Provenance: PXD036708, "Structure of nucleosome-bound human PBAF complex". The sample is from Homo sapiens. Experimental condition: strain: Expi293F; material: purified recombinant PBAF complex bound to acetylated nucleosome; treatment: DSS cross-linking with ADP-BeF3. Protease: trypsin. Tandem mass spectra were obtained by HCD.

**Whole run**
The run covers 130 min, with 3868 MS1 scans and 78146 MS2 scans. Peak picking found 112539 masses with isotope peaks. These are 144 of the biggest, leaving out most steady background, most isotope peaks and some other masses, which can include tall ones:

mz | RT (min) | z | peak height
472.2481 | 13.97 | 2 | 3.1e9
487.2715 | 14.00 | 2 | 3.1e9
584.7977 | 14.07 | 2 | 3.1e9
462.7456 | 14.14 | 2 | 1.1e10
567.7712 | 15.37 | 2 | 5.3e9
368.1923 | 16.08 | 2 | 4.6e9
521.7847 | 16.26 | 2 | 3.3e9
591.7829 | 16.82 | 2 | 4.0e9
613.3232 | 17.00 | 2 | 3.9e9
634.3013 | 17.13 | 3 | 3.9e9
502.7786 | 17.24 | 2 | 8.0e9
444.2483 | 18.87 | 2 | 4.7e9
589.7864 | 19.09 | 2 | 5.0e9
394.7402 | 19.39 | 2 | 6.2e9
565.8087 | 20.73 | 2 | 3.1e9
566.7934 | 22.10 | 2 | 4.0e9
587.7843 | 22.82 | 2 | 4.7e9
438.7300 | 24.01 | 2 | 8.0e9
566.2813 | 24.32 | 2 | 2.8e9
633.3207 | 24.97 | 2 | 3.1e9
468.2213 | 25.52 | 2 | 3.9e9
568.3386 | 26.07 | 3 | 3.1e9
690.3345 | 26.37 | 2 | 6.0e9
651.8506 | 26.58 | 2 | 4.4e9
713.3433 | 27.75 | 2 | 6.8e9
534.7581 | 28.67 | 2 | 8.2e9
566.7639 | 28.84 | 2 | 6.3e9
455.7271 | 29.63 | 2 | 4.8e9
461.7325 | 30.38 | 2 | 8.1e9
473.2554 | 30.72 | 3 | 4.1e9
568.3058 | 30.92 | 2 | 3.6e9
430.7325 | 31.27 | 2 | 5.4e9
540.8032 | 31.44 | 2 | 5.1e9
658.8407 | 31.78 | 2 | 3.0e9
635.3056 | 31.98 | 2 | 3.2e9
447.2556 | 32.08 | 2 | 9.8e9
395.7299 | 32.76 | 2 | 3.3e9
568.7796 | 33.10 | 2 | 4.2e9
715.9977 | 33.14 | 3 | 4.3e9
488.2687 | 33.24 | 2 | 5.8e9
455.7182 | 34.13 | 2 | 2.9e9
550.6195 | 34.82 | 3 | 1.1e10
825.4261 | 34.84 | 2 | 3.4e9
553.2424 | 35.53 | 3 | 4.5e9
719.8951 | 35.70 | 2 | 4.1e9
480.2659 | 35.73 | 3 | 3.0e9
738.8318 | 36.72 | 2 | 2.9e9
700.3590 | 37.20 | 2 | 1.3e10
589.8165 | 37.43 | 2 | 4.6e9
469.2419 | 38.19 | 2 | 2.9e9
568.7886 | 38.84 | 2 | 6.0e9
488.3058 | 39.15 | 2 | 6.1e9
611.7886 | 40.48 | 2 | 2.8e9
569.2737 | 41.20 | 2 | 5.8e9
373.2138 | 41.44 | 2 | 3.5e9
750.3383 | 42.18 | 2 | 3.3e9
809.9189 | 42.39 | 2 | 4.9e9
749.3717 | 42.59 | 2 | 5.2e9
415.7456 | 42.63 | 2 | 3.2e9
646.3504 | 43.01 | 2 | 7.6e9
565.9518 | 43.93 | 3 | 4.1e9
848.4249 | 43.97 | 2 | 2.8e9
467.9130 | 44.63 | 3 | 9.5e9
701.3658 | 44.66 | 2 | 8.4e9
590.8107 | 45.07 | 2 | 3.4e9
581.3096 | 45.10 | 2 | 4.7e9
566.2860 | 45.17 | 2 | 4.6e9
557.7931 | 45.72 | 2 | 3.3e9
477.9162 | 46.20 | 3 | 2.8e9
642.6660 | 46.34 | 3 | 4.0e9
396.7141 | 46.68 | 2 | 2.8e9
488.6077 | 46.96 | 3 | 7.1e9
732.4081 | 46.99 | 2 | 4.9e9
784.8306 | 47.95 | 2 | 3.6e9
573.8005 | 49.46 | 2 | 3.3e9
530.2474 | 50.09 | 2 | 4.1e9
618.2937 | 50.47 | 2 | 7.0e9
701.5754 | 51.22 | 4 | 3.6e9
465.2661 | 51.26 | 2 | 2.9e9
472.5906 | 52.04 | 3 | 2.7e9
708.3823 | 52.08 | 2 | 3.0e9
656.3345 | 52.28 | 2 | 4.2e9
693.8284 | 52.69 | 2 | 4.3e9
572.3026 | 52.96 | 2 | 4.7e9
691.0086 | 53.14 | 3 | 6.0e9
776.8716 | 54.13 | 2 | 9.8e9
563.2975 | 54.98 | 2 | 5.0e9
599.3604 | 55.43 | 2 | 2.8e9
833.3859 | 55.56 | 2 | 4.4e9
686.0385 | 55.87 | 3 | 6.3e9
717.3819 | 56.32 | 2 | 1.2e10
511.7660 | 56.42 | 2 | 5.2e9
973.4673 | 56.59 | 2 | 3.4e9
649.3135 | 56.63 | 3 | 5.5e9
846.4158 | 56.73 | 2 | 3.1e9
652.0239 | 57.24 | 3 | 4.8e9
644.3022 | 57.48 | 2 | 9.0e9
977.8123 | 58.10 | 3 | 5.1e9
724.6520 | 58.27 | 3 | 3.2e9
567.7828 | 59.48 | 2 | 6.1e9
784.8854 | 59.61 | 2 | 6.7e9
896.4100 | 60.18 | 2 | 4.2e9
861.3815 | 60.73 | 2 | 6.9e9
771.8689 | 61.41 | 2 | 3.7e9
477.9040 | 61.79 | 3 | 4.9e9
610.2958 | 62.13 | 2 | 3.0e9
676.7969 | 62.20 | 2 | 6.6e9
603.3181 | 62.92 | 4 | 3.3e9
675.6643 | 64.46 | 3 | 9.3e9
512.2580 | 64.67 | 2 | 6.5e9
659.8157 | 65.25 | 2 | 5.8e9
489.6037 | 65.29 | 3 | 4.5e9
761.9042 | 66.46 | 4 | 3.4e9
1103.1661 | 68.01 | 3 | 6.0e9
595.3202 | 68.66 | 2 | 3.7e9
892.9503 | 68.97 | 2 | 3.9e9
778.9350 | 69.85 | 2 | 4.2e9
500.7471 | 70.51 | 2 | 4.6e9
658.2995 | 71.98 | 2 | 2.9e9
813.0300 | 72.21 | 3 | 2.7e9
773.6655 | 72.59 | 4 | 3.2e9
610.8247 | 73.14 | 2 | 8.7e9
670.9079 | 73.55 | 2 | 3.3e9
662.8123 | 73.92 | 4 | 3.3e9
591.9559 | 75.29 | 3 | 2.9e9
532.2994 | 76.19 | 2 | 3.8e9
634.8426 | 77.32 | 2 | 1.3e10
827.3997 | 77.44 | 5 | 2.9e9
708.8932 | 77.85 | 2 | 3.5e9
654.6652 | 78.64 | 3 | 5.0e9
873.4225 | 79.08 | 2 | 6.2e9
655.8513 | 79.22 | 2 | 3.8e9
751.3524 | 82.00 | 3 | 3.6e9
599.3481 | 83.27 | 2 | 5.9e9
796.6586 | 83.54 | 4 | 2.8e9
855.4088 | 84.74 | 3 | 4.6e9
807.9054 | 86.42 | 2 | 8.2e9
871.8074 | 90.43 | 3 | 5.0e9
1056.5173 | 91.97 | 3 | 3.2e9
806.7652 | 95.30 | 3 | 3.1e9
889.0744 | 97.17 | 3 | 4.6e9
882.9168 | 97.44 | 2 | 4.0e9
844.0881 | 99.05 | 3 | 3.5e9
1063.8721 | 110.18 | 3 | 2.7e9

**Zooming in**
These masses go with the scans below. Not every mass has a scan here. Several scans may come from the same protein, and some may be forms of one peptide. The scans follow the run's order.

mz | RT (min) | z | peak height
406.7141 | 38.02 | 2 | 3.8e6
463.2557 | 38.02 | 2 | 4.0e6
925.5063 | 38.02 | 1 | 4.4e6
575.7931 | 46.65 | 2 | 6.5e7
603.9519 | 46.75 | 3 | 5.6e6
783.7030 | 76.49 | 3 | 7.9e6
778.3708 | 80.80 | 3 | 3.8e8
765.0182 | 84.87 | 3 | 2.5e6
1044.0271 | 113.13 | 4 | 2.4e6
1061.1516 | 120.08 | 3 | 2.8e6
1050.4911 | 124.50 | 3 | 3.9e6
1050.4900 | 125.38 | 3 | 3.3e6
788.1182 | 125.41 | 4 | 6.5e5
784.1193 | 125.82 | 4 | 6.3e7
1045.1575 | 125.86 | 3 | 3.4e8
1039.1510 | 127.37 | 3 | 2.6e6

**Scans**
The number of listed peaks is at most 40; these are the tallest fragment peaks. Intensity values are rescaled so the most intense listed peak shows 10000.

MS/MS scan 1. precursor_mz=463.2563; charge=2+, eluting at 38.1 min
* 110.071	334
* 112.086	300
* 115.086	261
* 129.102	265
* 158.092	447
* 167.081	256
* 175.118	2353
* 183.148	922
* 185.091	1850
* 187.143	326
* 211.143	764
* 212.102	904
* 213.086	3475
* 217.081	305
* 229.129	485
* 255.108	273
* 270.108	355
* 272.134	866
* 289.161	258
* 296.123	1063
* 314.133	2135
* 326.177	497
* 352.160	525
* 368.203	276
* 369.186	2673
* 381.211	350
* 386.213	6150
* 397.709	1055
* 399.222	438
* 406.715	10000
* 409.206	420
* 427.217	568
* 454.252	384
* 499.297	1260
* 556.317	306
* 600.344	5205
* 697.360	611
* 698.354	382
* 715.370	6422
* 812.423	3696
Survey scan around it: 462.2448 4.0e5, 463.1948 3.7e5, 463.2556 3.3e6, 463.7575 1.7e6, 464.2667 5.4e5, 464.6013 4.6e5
Plausible peptides:
  IPDTIPNR | firm
Source protein: Transcriptional adapter 2-beta (TADA2B, Q86TJ2)
Identified fragments: {"112.086": "Imm-R-17", "158.092": "y1-17", "175.118": "y1", "183.148": "a2", "185.091": "int PD-28", "211.143": "b2", "212.102": "int PN", "213.086": "int PD", "217.081": "int DT", "272.134": "y2-17", "289.161": "y2", "296.123": "int PDT-18", "314.133": "int PDT", "368.203": "y3-18", "369.186": "y3-17", "386.213": "y3", "397.709": "y7-18^2", "399.222": "a4", "406.715": "y7^2", "409.206": "b4-18", "427.217": "b4", "454.252": "parent-18^2", "499.297": "y4", "600.344": "y5", "697.360": "y6-18", "715.370": "y6", "812.423": "y7"}

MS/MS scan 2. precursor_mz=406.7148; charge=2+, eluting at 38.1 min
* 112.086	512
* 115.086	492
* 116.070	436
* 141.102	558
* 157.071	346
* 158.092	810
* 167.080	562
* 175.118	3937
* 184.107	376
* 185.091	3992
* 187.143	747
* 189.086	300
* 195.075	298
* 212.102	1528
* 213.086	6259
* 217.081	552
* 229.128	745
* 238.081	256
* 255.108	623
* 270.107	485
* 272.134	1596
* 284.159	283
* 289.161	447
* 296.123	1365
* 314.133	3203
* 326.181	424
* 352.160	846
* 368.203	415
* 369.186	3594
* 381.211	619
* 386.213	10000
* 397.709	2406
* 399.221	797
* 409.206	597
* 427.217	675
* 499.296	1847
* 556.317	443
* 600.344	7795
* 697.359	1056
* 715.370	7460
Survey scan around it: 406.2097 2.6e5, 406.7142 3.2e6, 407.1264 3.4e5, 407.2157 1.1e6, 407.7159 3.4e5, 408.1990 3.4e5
Compared with scan 1, this peptide measures about 113.08 Da lighter. The two peak together, so the shorter may have broken off the longer in the ion source. Recurring here: that scan's y1, y2, y3, y4, y5 and y6. Moved by the same mass: scan 1's b4 to 314.133 (b3 here).
Plausible peptides:
  PDTIPNR | firm
Source protein: Transcriptional adapter 2-beta (TADA2B, Q86TJ2) (or a close relative)
Identified fragments: {"112.086": "Imm-R-17", "158.092": "y1-17", "175.118": "y1", "184.107": "int PN-28", "185.091": "a2", "189.086": "int DT-28", "195.075": "b2-18", "212.102": "int PN", "213.086": "b2", "217.081": "int DT", "272.134": "y2-17", "289.161": "y2", "296.123": "b3-18", "314.133": "b3", "368.203": "y3-18", "369.186": "y3-17", "386.213": "y3", "397.709": "parent-18^2", "399.221": "a4", "409.206": "b4-18", "427.217": "b4", "499.296": "y4", "600.344": "y5", "697.359": "y6-18", "715.370": "y6"}

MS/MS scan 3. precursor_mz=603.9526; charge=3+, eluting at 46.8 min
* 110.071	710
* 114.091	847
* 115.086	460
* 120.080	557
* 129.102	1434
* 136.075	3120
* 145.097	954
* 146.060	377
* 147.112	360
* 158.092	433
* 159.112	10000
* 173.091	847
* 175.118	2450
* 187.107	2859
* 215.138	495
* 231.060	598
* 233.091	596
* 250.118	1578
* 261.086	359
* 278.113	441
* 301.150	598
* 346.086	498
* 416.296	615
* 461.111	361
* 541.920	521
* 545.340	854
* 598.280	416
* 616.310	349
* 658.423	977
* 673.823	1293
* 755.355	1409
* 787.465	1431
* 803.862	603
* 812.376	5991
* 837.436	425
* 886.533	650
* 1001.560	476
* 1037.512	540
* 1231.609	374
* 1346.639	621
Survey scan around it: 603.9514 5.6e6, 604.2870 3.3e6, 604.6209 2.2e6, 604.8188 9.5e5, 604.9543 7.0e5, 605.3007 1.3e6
Plausible peptides:
  SVNYDDDDVEIELKR | firm
Source protein: Transcriptional adapter 2-beta (TADA2B, Q86TJ2)
Identified fragments: {"136.075": "Imm-Y", "158.092": "y1-17", "159.112": "a2", "175.118": "y1", "187.107": "b2", "231.060": "int DD", "250.118": "int NY-28", "278.113": "int NY", "301.150": "b3", "346.086": "int DDD", "416.296": "y3", "461.111": "int DDDD", "541.920": "y13^3", "545.340": "y4", "598.280": "parent-17^3", "616.310": "y10^2", "658.423": "y5", "673.823": "y11^2", "755.355": "y12^2", "787.465": "y6", "803.862": "y13-17^2", "812.376": "y13^2", "886.533": "y7", "1001.560": "y8", "1231.609": "y10", "1346.639": "y11"}

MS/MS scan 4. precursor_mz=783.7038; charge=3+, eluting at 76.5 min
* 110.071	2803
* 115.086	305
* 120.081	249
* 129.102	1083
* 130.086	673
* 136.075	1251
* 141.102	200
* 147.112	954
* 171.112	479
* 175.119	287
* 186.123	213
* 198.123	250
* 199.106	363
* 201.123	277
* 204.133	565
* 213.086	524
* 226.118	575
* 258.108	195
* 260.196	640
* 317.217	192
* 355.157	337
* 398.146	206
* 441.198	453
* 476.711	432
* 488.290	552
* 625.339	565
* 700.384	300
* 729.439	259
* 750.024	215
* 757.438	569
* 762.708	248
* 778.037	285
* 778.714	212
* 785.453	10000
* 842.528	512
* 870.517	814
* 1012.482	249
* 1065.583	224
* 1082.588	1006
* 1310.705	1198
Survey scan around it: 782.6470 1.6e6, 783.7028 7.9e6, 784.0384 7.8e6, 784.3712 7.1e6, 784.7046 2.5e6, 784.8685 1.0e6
Plausible peptides:
  TPQEVMEHYVSM(+15.99)YIHGNLGK | fair
  TPQEVM(+15.99)EHYVSMYIHGNLGK | speculative
The fragments leave the site open.
Source protein: Transcriptional adapter 2-beta (TADA2B, Q86TJ2)
Identified fragments, taking the likeliest candidate: {"110.071": "Imm-H", "129.102": "y1-18", "130.086": "y1-17", "136.075": "Imm-Y", "147.112": "y1", "171.112": "a2", "186.123": "y2-18", "199.106": "b2", "204.133": "y2", "317.217": "y3", "355.157": "int PQE", "398.146": "int MEH", "476.711": "b8^2", "625.339": "y6", "750.024": "y19^3"}

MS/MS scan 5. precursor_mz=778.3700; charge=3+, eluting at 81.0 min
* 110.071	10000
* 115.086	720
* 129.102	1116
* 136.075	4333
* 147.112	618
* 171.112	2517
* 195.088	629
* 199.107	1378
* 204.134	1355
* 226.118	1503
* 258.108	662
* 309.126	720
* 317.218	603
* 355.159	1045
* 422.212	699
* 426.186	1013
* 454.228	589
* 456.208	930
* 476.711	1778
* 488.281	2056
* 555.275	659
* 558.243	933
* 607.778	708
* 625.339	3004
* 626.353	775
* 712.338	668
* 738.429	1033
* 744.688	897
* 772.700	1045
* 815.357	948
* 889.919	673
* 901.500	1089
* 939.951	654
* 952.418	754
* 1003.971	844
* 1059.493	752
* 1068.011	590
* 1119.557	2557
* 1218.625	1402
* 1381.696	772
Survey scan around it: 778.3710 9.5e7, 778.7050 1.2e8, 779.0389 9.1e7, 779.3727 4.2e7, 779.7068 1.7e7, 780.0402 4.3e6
Plausible peptides:
  TPQEVMEHYVSMYIHGNLGK | firm
Source protein: Transcriptional adapter 2-beta (TADA2B, Q86TJ2)
Identified fragments: {"110.071": "Imm-H", "129.102": "y1-18", "136.075": "Imm-Y", "147.112": "y1", "171.112": "a2", "195.088": "int HG", "199.107": "b2", "204.134": "y2", "226.118": "int PQ", "258.108": "int QE", "317.218": "y3", "355.159": "int PQE", "422.212": "int IHGN", "454.228": "int PQEV", "456.208": "b4", "476.711": "b8^2", "488.281": "y5", "555.275": "b5", "558.243": "b9^2", "607.778": "b10^2", "625.339": "y6", "712.338": "y18^3", "738.429": "y7", "744.688": "y19^3", "772.700": "parent-17^3", "815.357": "b7", "889.919": "y15^2", "952.418": "b8", "1003.971": "y17^2", "1059.493": "y18-17^2", "1068.011": "y18^2", "1119.557": "y10", "1218.625": "y11", "1381.696": "y12"}

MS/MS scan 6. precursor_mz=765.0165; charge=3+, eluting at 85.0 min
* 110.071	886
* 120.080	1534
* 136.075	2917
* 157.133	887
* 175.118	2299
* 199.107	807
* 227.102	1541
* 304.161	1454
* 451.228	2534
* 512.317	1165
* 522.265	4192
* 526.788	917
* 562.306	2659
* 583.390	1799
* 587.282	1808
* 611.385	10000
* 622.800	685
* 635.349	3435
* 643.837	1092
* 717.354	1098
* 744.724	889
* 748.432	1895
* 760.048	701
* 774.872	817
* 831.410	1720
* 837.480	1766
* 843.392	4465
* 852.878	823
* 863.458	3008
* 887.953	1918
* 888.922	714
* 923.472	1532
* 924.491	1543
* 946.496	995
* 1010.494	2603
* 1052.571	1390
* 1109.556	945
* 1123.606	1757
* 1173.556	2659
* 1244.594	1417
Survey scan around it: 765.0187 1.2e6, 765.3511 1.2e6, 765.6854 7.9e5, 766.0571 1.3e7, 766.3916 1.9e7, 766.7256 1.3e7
Plausible peptides:
  AIEQFGFGNWEDMAAHVGASR | speculative
Source protein: Transcriptional adapter 2-beta (TADA2B, Q86TJ2), if the peptide is right
Identified fragments: {"110.071": "Imm-H", "120.080": "Imm-F", "157.133": "a2", "175.118": "y1", "852.878": "y16^2"}

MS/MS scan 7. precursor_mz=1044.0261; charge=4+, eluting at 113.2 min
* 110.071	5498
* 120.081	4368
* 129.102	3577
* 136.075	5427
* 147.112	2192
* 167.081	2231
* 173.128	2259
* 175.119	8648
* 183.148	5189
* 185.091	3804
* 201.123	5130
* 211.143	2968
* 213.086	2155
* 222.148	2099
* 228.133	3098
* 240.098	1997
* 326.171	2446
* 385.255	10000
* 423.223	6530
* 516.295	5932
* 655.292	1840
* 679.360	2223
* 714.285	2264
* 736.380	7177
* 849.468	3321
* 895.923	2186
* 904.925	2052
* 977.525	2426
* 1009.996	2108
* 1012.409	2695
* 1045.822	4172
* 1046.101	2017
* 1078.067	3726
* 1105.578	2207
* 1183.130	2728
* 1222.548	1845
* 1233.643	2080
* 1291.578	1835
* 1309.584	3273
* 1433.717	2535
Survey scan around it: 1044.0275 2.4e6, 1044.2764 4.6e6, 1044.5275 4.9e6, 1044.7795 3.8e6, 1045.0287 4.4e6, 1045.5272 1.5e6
Plausible peptides:
  VTDHTC(+57.02)PSGGPLSPSLTTPLPPLDISVAEQQQLGYMPLR | good
Source protein: Transcriptional adapter 2-beta (TADA2B, Q86TJ2)
Identified fragments: {"110.071": "Imm-H", "136.075": "Imm-Y", "167.081": "int PS-18", "173.128": "a2", "175.119": "y1", "183.148": "int PL-28", "185.091": "int PS", "201.123": "b2", "211.143": "int PL", "326.171": "int PLD", "385.255": "y3", "423.223": "int PPLD", "516.295": "y4", "655.292": "b13^2", "679.360": "y5", "714.285": "b6", "736.380": "y6", "849.468": "y7", "895.923": "b18-18^2", "904.925": "b18^2", "977.525": "y8", "1009.996": "b20^2", "1012.409": "b10", "1078.067": "y19^2", "1105.578": "y9", "1183.130": "y21^2", "1222.548": "b12", "1233.643": "y10", "1291.578": "b13-18", "1309.584": "b13", "1433.717": "y12"}

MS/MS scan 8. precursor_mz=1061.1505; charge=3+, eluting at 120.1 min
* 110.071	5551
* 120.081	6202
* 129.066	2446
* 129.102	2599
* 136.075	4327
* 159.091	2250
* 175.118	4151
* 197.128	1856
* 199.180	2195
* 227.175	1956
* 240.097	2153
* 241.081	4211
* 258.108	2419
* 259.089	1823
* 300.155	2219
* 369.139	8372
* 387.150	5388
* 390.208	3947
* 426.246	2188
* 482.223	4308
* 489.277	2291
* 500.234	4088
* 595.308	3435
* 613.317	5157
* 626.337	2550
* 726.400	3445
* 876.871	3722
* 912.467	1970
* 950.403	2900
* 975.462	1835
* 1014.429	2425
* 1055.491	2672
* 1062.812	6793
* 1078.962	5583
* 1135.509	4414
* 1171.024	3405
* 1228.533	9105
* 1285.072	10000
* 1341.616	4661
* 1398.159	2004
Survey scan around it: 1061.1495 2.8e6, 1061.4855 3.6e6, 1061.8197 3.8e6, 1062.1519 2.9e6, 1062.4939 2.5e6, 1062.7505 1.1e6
Plausible peptides:
  EEQLLLDAIEQFGFGNW(+31.99)EDM(+15.99)AAHVGASR | fair
Source protein: Transcriptional adapter 2-beta (TADA2B, Q86TJ2), if the peptide is right
Identified fragments: {"110.071": "Imm-H", "120.081": "Imm-F", "129.066": "int GA", "159.091": "Imm-W", "175.118": "y1", "199.180": "int LL-28", "227.175": "int LL", "240.097": "int EQ-18", "241.081": "b2-18", "258.108": "int EQ", "259.089": "b2", "300.155": "int LDA", "369.139": "b3-18", "387.150": "b3", "390.208": "y4", "482.223": "b4-18", "489.277": "y5", "500.234": "b4", "595.308": "b5-18", "613.317": "b5", "626.337": "y6", "726.400": "b6", "876.871": "y16^2", "912.467": "b8", "950.403": "y17^2", "1014.429": "y18^2", "1055.491": "parent-17^3", "1078.962": "y19^2", "1135.509": "y20^2", "1171.024": "y21^2", "1228.533": "y22^2", "1285.072": "y23^2", "1341.616": "y24^2", "1398.159": "y25^2"}

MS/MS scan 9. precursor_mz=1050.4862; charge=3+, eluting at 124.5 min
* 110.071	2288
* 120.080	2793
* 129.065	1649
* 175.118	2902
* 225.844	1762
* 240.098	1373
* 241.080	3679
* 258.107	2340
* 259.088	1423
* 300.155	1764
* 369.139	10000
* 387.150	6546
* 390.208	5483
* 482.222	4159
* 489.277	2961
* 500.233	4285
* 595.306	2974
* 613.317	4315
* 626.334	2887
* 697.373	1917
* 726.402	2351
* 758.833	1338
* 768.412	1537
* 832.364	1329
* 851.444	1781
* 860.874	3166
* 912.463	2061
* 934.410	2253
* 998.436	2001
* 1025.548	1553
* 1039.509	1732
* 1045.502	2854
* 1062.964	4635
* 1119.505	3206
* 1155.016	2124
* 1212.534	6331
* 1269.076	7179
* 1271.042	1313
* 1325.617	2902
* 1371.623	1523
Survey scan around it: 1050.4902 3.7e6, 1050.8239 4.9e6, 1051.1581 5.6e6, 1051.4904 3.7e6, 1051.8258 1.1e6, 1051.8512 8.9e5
Plausible peptides:
  EEQLLLDAIEQFGFGNWEDM(+15.99)AAHVGASR | firm
Source protein: Transcriptional adapter 2-beta (TADA2B, Q86TJ2)
Identified fragments: {"110.071": "Imm-H", "120.080": "Imm-F", "129.065": "int GA", "175.118": "y1", "240.098": "int EQ-18", "241.080": "b2-18", "258.107": "int EQ", "259.088": "b2", "300.155": "int LDA", "369.139": "b3-18", "387.150": "b3", "390.208": "y4", "482.222": "b4-18", "489.277": "y5", "500.233": "b4", "595.306": "b5-18", "613.317": "b5", "626.334": "y6", "697.373": "y7", "726.402": "b6", "758.833": "y14^2", "768.412": "y8", "832.364": "y15^2", "851.444": "y9-64", "860.874": "y16^2", "912.463": "b8", "934.410": "y17^2", "998.436": "y18^2", "1025.548": "b9", "1062.964": "y19^2", "1119.505": "y20^2", "1155.016": "y21^2", "1212.534": "y22^2", "1269.076": "y23^2", "1325.617": "y24^2", "1371.623": "b24-18^2"}

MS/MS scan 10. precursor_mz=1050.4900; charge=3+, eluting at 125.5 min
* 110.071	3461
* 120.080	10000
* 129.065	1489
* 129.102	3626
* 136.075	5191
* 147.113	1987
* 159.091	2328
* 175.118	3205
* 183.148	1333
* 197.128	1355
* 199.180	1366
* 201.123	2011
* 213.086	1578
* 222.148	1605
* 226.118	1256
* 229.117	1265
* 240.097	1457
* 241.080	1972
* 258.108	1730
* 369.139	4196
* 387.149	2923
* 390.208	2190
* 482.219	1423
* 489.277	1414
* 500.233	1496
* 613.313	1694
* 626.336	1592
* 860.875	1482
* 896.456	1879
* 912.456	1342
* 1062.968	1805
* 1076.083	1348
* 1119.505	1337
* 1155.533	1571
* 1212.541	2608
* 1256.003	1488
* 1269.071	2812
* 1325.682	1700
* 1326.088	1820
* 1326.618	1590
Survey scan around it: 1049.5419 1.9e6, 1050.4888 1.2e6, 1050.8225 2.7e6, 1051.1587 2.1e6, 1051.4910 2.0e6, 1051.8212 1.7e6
The same precursor as scan 9. Shared peaks include that scan's y4, y5, y6, y16^2, y19^2, y20^2, y22^2 and y23^2.
Plausible peptides:
  EEQLLLDAIEQFGFGNWEDM(+15.99)AAHVGASR | good
Source protein: Transcriptional adapter 2-beta (TADA2B, Q86TJ2)
Identified fragments: {"110.071": "Imm-H", "120.080": "Imm-F", "129.065": "int GA", "159.091": "Imm-W", "175.118": "y1", "201.123": "int LD-28", "229.117": "int LD", "240.097": "int EQ-18", "241.080": "b2-18", "258.108": "int EQ", "369.139": "b3-18", "387.149": "b3", "390.208": "y4", "482.219": "b4-18", "489.277": "y5", "500.233": "b4", "613.313": "b5", "626.336": "y6", "860.875": "y16^2", "912.456": "b8", "1062.968": "y19^2", "1119.505": "y20^2", "1212.541": "y22^2", "1269.071": "y23^2"}

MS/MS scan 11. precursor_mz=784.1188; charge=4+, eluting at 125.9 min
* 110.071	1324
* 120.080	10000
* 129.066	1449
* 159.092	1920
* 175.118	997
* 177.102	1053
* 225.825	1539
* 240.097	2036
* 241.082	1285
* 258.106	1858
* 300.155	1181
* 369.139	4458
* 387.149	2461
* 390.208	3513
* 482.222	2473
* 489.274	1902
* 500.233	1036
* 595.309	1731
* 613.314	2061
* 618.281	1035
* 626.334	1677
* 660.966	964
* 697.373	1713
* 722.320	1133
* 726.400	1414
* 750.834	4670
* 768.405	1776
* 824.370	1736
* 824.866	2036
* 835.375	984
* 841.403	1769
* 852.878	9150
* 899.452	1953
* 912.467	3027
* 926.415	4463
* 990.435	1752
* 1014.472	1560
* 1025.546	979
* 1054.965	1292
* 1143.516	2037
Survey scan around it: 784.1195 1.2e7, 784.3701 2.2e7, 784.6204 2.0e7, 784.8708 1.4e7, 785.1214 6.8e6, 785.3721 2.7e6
Relative to scan 9, the neutral mass is about 15.99 Da lighter. Shared peaks include scan 9's b8, b9, y1, y4, y5, y6, y7 and y8. Moved by the same mass, divided by the ion's charge: that scan's y14^2 to 750.834, y15^2 to 824.370, y16^2 to 852.878, y17^2 to 926.415, y18^2 to 990.435.
Plausible peptides:
  EEQLLLDAIEQFGFGNWEDMAAHVGASR | firm
Source protein: Transcriptional adapter 2-beta (TADA2B, Q86TJ2)
Identified fragments: {"110.071": "Imm-H", "120.080": "Imm-F", "129.066": "int GA", "159.092": "Imm-W", "175.118": "y1", "240.097": "int EQ-18", "241.082": "b2-18", "258.106": "int EQ", "300.155": "int LDA", "369.139": "b3-18", "387.149": "b3", "390.208": "y4", "482.222": "b4-18", "489.274": "y5", "500.233": "b4", "595.309": "b5-18", "613.314": "b5", "626.334": "y6", "697.373": "y7", "722.320": "y13^2", "726.400": "b6", "750.834": "y14^2", "768.405": "y8", "824.370": "y15^2", "824.866": "y15^2+i", "852.878": "y16^2", "899.452": "y9", "912.467": "b8", "926.415": "y17^2", "990.435": "y18^2", "1014.472": "y10", "1025.546": "b9", "1054.965": "y19^2", "1143.516": "y11"}

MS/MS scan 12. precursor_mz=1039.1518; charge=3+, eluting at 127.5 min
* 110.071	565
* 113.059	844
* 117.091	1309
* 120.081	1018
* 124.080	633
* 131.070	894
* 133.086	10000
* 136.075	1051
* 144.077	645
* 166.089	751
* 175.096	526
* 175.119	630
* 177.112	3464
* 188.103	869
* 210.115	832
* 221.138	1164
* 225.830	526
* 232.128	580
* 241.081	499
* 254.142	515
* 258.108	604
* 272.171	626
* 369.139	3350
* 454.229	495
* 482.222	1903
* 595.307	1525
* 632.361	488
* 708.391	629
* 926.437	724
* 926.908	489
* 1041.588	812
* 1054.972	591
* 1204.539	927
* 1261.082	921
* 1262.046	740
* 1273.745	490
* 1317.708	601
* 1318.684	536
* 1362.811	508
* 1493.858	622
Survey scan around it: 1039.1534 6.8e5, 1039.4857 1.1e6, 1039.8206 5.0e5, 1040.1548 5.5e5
Plausible peptides:
  (-18.01)-EEQLLLDAIEQFGFGNWEDMAAHVGASR | tentative
Source protein: Transcriptional adapter 2-beta (TADA2B, Q86TJ2), if the peptide is right
Identified fragments: {"110.071": "Imm-H", "120.081": "Imm-F", "175.119": "y1", "241.081": "b2", "369.139": "b3", "454.229": "a4", "482.222": "b4", "595.307": "b5", "708.391": "b6", "1054.972": "y19^2", "1204.539": "y22^2", "1261.082": "y23^2"}

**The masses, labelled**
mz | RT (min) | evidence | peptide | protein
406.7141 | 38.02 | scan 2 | PDTIPNR | TADA2B (or a close relative)
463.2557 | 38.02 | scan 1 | IPDTIPNR | TADA2B
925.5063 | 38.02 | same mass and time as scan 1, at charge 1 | IPDTIPNR | TADA2B
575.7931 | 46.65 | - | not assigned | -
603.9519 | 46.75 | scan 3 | SVNYDDDDVEIELKR | TADA2B
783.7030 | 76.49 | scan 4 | TPQEVMEHYVSM(+15.99)YIHGNLGK (site uncertain) | TADA2B
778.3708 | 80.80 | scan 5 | TPQEVMEHYVSMYIHGNLGK | TADA2B
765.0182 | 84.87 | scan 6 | AIEQFGFGNWEDMAAHVGASR (only a guess) | TADA2B, if the peptide is right
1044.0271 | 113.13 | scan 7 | VTDHTC(+57.02)PSGGPLSPSLTTPLPPLDISVAEQQQLGYMPLR | TADA2B
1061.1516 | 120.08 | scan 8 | EEQLLLDAIEQFGFGNW(+31.99)EDM(+15.99)AAHVGASR (uncertain) | TADA2B, if the peptide is right
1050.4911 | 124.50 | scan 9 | EEQLLLDAIEQFGFGNWEDM(+15.99)AAHVGASR | TADA2B
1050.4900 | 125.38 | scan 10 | EEQLLLDAIEQFGFGNWEDM(+15.99)AAHVGASR | TADA2B
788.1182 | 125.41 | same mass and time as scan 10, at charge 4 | EEQLLLDAIEQFGFGNWEDM(+15.99)AAHVGASR | TADA2B
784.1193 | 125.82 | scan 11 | EEQLLLDAIEQFGFGNWEDMAAHVGASR | TADA2B
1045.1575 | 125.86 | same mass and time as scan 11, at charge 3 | EEQLLLDAIEQFGFGNWEDMAAHVGASR | TADA2B
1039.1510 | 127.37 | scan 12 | (-18.01)-EEQLLLDAIEQFGFGNWEDMAAHVGASR (only a guess) | TADA2B, if the peptide is right

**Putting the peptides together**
- Scans 1, 2, 3, 4, 5, 7, 9, 10 and 11: 6 peptides of Transcriptional adapter 2-beta (TADA2B, Q86TJ2). These scans cover residues 74-121, 124-170 and 189-203 of its 420 residues. 1 of the peptides could also come from a close relative. Scans 6, 8 and 12 may belong here too.